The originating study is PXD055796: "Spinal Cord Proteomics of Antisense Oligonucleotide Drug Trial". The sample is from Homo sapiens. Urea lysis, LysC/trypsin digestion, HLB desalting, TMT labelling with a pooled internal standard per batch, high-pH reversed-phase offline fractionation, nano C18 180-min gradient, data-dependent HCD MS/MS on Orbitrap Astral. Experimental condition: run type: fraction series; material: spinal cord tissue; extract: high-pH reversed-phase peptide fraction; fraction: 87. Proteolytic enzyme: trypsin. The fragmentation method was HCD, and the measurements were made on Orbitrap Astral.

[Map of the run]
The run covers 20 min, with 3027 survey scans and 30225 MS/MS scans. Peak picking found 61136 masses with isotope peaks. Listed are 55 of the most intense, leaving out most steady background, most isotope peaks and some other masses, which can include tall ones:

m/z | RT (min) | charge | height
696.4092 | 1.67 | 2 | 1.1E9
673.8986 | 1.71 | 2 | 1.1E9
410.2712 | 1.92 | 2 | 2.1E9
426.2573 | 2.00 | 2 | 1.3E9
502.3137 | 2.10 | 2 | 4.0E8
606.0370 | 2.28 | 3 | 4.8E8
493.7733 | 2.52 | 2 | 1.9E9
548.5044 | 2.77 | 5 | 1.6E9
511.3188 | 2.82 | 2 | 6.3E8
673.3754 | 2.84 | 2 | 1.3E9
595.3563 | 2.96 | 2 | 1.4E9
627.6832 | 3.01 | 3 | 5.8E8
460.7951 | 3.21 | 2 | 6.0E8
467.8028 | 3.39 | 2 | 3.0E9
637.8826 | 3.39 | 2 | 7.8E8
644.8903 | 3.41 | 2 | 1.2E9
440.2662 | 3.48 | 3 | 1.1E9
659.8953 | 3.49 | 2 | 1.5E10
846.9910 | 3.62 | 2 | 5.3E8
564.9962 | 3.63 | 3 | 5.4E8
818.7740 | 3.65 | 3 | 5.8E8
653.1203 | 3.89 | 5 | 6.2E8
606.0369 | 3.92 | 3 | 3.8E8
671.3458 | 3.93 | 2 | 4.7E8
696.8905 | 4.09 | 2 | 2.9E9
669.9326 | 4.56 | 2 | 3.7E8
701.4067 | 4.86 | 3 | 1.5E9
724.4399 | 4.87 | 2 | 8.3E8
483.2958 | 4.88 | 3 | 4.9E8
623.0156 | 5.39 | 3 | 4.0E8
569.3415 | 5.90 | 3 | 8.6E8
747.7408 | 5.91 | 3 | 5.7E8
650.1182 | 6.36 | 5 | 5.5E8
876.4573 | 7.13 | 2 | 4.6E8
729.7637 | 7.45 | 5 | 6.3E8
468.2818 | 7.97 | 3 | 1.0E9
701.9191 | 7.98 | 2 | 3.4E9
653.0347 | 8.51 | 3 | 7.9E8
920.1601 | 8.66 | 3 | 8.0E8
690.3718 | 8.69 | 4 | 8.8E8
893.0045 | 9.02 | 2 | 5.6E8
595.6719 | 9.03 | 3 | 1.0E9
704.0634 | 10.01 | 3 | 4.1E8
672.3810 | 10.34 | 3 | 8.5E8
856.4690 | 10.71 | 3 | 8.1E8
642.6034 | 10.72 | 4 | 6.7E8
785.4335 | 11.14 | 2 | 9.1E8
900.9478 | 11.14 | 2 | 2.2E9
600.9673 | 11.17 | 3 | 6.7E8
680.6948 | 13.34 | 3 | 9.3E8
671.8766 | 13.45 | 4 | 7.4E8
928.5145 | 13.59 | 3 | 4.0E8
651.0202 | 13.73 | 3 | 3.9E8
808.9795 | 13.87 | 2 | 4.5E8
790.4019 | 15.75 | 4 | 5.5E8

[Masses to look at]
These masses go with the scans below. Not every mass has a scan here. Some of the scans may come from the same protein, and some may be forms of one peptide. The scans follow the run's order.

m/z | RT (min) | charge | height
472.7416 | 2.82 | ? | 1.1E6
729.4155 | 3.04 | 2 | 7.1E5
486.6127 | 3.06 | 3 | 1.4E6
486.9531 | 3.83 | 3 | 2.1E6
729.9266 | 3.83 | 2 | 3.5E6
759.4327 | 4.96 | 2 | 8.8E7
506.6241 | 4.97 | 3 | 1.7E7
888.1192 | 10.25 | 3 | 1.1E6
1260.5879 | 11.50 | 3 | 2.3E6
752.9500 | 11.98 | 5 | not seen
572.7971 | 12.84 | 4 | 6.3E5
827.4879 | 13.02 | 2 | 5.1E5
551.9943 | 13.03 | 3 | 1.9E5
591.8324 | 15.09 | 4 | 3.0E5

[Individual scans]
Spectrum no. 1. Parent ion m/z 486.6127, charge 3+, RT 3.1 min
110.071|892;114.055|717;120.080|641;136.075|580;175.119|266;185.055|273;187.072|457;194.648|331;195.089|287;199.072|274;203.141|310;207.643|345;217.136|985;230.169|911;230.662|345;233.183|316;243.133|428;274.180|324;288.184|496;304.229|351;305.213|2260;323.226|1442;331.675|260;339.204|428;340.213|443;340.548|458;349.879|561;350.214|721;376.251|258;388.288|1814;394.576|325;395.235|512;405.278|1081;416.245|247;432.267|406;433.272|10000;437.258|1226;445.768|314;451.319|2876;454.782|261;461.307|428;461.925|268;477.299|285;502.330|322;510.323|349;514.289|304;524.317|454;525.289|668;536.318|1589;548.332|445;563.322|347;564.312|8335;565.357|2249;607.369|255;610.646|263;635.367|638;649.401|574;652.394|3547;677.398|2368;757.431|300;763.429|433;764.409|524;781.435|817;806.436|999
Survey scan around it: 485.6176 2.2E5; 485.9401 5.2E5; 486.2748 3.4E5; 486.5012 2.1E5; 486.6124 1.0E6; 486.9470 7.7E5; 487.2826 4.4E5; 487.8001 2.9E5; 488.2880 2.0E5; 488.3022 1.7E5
First choice: (tmtpro)-QMLESNK(tmtpro) (prob. 99%)
Source protein: AP-3 complex subunit beta-1 (AP3B1, O00203)
Marked peaks:
internal LE	243.133
cleaved tag	305.213
a1	405.278
b1	433.272
y1	451.319
a2	536.318
y2-NH3	548.332
b2	564.312
y2	565.357
y3-NH3	635.367
a3	649.401
y3	652.394
b3	677.398
y4-H2O	763.429
y4-NH3	764.409
y4	781.435
b4	806.436

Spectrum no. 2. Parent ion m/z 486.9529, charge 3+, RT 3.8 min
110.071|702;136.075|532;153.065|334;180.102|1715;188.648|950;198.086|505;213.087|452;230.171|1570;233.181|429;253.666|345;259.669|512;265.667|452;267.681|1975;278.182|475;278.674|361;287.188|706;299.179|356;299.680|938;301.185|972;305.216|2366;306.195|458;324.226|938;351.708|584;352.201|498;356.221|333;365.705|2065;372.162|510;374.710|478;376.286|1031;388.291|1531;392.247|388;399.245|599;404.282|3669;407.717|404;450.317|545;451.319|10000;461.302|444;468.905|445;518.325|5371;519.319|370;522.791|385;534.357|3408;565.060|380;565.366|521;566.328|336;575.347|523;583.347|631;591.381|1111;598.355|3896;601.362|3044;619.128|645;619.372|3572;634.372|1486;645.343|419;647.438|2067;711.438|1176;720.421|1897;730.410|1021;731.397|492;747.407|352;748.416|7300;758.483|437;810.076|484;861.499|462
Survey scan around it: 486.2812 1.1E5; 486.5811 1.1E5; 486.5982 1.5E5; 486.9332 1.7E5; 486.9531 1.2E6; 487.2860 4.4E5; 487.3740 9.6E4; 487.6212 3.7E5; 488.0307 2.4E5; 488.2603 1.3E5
First choice: (tmtpro)-VNTELM(ox)K(tmtpro) (prob. 99%)
Source protein: Tripeptidyl-peptidase 1 (TPP1, O14773)
Marked peaks:
y2-CH4SO(2+)	267.681
y2(2+)	299.680
cleaved tag	305.216
y3-CH4SO(2+)	324.226
y3(2+)	356.221
a1	376.286
b1	404.282
y1	451.319
b2	518.325
y2-CH4SO	534.357
a3	591.381
y2	598.355
b3-H2O	601.362
b3	619.372
y3-CH4SO	647.438
y3	711.438
a4	720.421
b4-H2O	730.410
b4	748.416
b5	861.499

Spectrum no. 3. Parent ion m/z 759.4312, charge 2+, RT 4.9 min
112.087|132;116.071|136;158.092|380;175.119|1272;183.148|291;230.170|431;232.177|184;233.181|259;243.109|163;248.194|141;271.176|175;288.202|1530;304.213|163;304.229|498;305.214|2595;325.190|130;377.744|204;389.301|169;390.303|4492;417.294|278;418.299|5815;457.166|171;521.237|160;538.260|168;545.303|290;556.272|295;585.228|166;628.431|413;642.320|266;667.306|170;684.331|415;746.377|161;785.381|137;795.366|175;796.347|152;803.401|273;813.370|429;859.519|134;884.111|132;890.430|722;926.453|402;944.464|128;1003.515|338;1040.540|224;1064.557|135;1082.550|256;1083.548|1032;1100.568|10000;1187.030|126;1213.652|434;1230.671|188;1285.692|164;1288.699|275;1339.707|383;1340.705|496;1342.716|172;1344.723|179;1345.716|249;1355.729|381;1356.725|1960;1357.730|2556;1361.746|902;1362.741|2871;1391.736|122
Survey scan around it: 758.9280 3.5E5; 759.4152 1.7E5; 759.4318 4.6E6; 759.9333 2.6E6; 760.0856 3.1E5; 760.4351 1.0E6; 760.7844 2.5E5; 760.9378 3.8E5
First choice: (tmtpro)-IPLSGSNQEIR (prob. 99%)
Source protein: Ermin (ERMN, Q8TAM6)
Marked peaks:
Imm-R-NH3	112.087
y1-NH3	158.092
y1	175.119
internal NQ	243.109
y2-NH3	271.176
y2	288.202
cleaved tag	305.214
a1	390.303
b1	418.299
y4	545.303
internal PLSGSN	556.272
b3	628.431
y5-NH3	642.320
y6	746.377
y7-H2O	785.381
y7	803.401
b6	859.519
y8	890.430
y9	1003.515
y10-H2O	1082.550
y10-NH3	1083.548
y10	1100.568
b9	1230.671

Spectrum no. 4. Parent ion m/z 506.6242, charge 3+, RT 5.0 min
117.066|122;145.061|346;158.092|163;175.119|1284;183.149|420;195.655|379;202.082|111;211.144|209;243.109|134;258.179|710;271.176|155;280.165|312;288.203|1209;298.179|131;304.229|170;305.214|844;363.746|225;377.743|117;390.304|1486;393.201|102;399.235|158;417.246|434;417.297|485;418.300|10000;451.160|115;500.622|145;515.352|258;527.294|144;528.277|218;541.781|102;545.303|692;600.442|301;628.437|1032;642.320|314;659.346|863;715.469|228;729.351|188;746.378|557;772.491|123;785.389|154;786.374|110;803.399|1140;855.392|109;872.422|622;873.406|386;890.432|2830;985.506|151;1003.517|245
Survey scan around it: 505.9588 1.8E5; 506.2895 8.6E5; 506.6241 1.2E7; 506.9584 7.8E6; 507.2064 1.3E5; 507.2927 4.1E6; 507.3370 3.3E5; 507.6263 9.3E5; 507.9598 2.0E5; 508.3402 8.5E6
The same neutral mass as scan 3, at another charge and at about the same time. Shared peaks include scan 3's b3, y1, y2, y4, y6, y7, y8 and y9.
First choice: (tmtpro)-IPLSGSNQEIR (prob. 99%)
Source protein: Ermin (ERMN, Q8TAM6)
Marked peaks:
internal SG-CO	117.066
internal SG	145.061
y1-NH3	158.092
y1	175.119
internal PL-CO	183.149
internal SN	202.082
internal PL	211.144
internal NQ	243.109
y2-NH3	271.176
y2	288.203
cleaved tag	305.214
a1	390.304
y7-H2O(2+)	393.201
y3-H2O	399.235
y3	417.246
b1	418.300
prec-H2O(3+)	500.622
b2	515.352
y4-H2O	527.294
y4-NH3	528.277
y10-H2O(2+)	541.781
y4	545.303
a3	600.442
b3	628.437
y5-NH3	642.320
y5	659.346
b4	715.469
y6-NH3	729.351
y6	746.378
b5	772.491
y7-H2O	785.389
y7-NH3	786.374
y7	803.399
y8-H2O	872.422
y8-NH3	873.406
y8	890.432
y9-H2O	985.506
y9	1003.517

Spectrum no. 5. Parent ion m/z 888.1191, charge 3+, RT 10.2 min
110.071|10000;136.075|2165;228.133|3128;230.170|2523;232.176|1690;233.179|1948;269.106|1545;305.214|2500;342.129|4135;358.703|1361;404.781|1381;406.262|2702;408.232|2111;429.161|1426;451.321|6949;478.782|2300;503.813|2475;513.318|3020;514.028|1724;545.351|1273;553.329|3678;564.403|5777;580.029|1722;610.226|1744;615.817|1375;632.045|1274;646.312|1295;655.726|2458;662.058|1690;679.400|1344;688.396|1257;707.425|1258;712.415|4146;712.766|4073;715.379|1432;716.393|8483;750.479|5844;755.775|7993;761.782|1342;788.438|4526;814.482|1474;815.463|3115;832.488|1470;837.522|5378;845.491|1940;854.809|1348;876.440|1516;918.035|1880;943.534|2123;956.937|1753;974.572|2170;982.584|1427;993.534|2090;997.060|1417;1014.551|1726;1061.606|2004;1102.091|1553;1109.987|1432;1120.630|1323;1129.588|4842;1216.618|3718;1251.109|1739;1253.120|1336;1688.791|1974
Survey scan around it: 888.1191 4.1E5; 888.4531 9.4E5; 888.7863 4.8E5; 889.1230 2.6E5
First choice: (tmtpro)-TFYVQADSPEDMHSWIK(tmtpro) (prob. 99%)
Source protein: Pleckstrin homology domain-containing family A member 2 (PLEKHA2, Q9HB19)
Marked peaks:
Imm-H	110.071
Imm-Y	136.075
internal VQ	228.133
internal MH	269.106
cleaved tag	305.214
internal PED	342.129
b1	406.262
internal DSPE	429.161
y1	451.321
y5-H2O(2+)	478.782
b2	553.329
y2	564.403
internal PEDMH	610.226
a3	688.396
b3	716.393
y3	750.479
b4	815.463
y4	837.522
b5	943.534
b14(2+)	956.937
y5	974.572
b6	1014.551
b7	1129.588
b8	1216.618
b12	1688.791

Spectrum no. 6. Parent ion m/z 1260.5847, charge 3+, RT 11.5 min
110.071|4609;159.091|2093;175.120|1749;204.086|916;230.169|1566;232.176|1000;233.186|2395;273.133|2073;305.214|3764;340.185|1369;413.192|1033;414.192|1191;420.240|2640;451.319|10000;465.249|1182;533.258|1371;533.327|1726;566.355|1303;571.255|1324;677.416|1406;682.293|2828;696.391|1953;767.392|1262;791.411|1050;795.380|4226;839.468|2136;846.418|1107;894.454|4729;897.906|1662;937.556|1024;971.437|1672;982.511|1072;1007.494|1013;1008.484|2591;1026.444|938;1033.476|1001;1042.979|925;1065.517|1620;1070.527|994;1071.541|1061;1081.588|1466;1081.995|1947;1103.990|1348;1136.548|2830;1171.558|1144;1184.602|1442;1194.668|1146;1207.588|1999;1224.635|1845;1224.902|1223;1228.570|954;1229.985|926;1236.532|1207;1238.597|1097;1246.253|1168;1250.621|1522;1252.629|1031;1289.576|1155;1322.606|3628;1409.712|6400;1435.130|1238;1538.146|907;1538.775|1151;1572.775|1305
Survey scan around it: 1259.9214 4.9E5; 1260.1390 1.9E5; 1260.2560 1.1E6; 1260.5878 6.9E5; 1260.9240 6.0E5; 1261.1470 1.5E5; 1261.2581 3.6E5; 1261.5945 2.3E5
First choice: (tmtpro)-C(cam)C(cam)GLVNGAADWGNN(deam)FQHYPELC(cam)AC(cam)LDK(tmtpro) picked at isotope +1 (prob. 45%); else (tmtpro)-C(cam)C(cam)GLVNGAADWGN(deam)NFQHYPELC(cam)AC(cam)LDK(tmtpro) picked at isotope +1 (prob. 40%)
Source protein: Tetraspanin-8 (TSPAN8, P19075)
Marked peaks for the first candidate:
Imm-H	110.071
Imm-W	159.091
cleaved tag	305.214
internal PEL	340.185
internal FQH	413.192
y4(2+)	420.240
y1	451.319
b1	465.249
y2	566.355
internal PELC(cam)A	571.255
b3	682.293
a4	767.392
b4	795.380
y4	839.468
y11-H2O(2+)	846.418
b5	894.454
b6	1008.484
b7	1065.517
y6	1070.527
b17(2+)	1103.990
b8	1136.548
b9	1207.588
b20-H2O(2+)	1289.576
b10	1322.606
y9	1409.712
b22(2+)	1435.130
y10	1572.775

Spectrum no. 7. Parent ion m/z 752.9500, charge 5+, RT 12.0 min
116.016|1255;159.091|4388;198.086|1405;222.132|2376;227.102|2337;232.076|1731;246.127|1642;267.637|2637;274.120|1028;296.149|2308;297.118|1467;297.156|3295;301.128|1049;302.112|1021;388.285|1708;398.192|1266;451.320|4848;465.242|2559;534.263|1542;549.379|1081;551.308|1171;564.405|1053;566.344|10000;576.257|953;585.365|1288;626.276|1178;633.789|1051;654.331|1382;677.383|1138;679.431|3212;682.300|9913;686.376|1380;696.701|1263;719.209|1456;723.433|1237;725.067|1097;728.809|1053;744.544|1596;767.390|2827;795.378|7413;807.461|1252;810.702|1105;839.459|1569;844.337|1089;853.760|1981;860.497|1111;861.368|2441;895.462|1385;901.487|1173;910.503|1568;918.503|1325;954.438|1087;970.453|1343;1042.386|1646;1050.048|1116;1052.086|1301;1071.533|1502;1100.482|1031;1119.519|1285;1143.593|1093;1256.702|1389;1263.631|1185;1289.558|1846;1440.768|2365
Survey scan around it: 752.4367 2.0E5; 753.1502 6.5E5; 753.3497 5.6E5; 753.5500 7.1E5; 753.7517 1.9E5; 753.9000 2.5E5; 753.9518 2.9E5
First choice: (tmtpro)-C(cam)C(cam)GLVN(-nh3)GAADWGNNFQHYPELC(cam)AC(cam)LDK(tmtpro) (prob. 30%)
Source protein: Tetraspanin-8 (TSPAN8, P19075), if the peptide is right
Marked peaks:
Imm-W	159.091
internal N(-nh3)GAA	297.118
y1	451.320
b1	465.242
y2	566.344
internal FQHY	576.257
y3	679.431
b3	682.300
b4	795.378
y4	839.459
y5	910.503
b8	1119.519
b20(2+)	1289.558

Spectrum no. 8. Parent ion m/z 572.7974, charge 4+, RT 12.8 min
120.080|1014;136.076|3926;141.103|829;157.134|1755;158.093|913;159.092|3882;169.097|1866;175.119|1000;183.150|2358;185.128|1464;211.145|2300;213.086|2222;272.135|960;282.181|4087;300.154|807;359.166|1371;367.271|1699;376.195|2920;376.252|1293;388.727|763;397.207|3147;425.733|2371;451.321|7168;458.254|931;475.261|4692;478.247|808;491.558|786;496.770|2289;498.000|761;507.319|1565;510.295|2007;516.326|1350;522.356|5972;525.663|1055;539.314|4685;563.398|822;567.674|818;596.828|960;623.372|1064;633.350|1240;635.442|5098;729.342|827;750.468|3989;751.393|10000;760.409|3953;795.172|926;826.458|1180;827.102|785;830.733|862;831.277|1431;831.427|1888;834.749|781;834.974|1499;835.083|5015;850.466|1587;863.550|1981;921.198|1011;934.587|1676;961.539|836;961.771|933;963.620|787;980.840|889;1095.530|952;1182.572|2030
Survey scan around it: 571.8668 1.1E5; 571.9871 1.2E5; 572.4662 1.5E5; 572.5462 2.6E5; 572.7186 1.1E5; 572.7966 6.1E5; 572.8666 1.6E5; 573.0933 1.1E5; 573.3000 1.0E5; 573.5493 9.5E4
First choice: (tmtpro)-AYPDVAALSDGYWVVSNR picked at isotope +1 (prob. 99%)
Source protein: Tripeptidyl-peptidase 1 (TPP1, O14773)
Marked peaks:
Imm-Y	136.076
y1-NH3	158.093
Imm-W	159.092
y1	175.119
y2-NH3	272.135
y3-NH3	359.166
y3	376.195
b1	376.252
y4	475.261
b2	539.314
b4	751.393
y6	760.409
b5	850.466
y9	1095.530
y10	1182.572

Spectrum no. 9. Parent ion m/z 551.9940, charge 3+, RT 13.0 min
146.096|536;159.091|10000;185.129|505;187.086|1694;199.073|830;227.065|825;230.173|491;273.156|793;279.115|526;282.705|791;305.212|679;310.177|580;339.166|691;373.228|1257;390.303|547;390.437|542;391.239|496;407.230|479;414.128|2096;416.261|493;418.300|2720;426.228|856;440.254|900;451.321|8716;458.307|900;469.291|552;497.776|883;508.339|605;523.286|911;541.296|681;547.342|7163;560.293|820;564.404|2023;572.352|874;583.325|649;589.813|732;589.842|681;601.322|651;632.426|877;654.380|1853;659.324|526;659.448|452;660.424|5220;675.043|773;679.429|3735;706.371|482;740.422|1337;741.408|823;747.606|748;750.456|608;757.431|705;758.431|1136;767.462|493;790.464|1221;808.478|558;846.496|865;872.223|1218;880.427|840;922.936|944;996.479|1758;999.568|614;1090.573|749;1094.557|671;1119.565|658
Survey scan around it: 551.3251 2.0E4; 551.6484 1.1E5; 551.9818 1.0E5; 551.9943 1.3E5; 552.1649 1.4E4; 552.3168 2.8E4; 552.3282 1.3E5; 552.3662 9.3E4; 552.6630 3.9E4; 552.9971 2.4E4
First choice: (tmtpro)-LEIWEDLK(tmtpro) (prob. 99%)
Source protein: Peroxisomal biogenesis factor 3 (PEX3, P56589)
Marked peaks:
Imm-W	159.091
y2(2+)	282.705
cleaved tag	305.212
a1	390.303
b1	418.300
y1	451.321
y5(2+)	497.776
b2	547.342
y2	564.404
a3	632.426
b3	660.424
y3	679.429
y4-H2O	790.464
y4	808.478
b4	846.496
b6	1090.573

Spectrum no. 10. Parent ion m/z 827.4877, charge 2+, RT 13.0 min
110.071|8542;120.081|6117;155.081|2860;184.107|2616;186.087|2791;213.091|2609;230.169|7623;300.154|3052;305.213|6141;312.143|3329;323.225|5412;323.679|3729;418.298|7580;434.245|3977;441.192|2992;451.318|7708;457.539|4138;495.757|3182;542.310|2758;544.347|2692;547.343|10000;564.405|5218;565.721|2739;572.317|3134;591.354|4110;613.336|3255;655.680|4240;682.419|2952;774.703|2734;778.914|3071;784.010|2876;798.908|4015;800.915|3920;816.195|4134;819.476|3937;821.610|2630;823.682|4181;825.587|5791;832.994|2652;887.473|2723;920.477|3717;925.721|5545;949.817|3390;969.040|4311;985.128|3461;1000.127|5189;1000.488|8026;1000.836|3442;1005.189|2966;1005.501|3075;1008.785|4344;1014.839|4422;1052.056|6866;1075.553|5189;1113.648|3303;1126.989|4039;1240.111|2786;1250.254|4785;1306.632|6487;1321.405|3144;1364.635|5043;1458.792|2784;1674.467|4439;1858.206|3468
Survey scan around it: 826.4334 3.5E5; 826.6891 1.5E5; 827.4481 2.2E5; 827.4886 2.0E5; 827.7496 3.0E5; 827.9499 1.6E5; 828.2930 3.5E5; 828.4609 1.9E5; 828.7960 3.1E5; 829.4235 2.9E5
Same neutral mass as scan 9, in a different charge state and at about the same time. Recurring here: scan 9's b1, b2, y1 and y2.
First choice: (tmtpro)-LEIWEDLK(tmtpro) (prob. 90%)
Source protein: Peroxisomal biogenesis factor 3 (PEX3, P56589)
Marked peaks:
cleaved tag	305.213
b1	418.298
y1	451.318
b2	547.343
y2	564.405

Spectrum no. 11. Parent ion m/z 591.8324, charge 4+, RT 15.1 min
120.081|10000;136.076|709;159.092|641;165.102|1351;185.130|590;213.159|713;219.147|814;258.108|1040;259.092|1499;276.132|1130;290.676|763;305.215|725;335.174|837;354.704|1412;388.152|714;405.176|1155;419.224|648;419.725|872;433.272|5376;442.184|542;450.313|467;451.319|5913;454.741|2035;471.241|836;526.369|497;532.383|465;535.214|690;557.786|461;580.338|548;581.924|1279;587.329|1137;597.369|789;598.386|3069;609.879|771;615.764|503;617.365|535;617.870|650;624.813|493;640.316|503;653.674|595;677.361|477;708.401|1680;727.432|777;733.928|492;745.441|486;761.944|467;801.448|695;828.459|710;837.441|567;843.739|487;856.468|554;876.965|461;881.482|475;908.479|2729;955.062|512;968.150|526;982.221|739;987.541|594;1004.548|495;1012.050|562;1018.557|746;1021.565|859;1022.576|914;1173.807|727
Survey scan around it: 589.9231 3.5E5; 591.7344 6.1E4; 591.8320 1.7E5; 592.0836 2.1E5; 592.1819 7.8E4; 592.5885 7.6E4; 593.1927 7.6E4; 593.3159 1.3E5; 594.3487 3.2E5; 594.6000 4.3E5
First choice: (tmtpro)-QFQEAIIVFQEEFK(tmtpro) (prob. 99%)
Source protein: Tetraspanin-8 (TSPAN8, P19075)
Marked peaks:
Imm-F	120.081
internal AI	185.130
internal IV	213.159
internal QE	258.108
internal EE	259.092
internal FQ	276.132
cleaved tag	305.215
internal FQE	405.176
b1	433.272
y1	451.319
y6-NH3(2+)	557.786
b2	580.338
prec-H2O(4+)	587.329
y2	598.386
b3	708.401
y3	727.432
b4	837.441
y4	856.468
b5	908.479
b6-NH3	1004.548
b6	1021.565
b6 iso1	1022.576

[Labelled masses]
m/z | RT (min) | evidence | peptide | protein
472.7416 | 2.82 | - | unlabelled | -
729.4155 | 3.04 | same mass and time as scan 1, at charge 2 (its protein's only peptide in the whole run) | (tmtpro)-QMLESNK(tmtpro) | AP3B1 (rests on one peptide)
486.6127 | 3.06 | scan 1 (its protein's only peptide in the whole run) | (tmtpro)-QMLESNK(tmtpro) | AP3B1 (rests on one peptide)
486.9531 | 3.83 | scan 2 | (tmtpro)-VNTELM(ox)K(tmtpro) | TPP1
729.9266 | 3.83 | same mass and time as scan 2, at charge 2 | (tmtpro)-VNTELM(ox)K(tmtpro) | TPP1
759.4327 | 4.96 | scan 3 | (tmtpro)-IPLSGSNQEIR | ERMN
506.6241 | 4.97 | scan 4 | (tmtpro)-IPLSGSNQEIR | ERMN
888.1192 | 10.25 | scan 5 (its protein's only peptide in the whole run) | (tmtpro)-TFYVQADSPEDMHSWIK(tmtpro) | PLEKHA2 (rests on one peptide)
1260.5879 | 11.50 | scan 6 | (tmtpro)-C(cam)C(cam)GLVNGAADWGNN(deam)FQHYPELC(cam)AC(cam)LDK(tmtpro) picked at isotope +1 (uncertain) | TSPAN8
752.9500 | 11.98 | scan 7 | (tmtpro)-C(cam)C(cam)GLVN(-nh3)GAADWGNNFQHYPELC(cam)AC(cam)LDK(tmtpro) (only a guess) | TSPAN8, if the peptide is right
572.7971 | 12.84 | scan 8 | (tmtpro)-AYPDVAALSDGYWVVSNR picked at isotope +1 | TPP1
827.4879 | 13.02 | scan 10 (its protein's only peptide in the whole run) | (tmtpro)-LEIWEDLK(tmtpro) | PEX3 (rests on one peptide)
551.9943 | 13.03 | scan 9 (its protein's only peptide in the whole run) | (tmtpro)-LEIWEDLK(tmtpro) | PEX3 (rests on one peptide)
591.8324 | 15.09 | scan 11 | (tmtpro)-QFQEAIIVFQEEFK(tmtpro) | TSPAN8

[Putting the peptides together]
- Scans 2 and 8: 2 peptides of Tripeptidyl-peptidase 1 (TPP1, O14773). These scans cover residues 340-346 and 448-465 of its 563 residues.
- Scans 6 and 11: 2 peptides of Tetraspanin-8 (TSPAN8, P19075). These scans cover residues 137-177 of its 237 residues. Scan 7 may belong here too.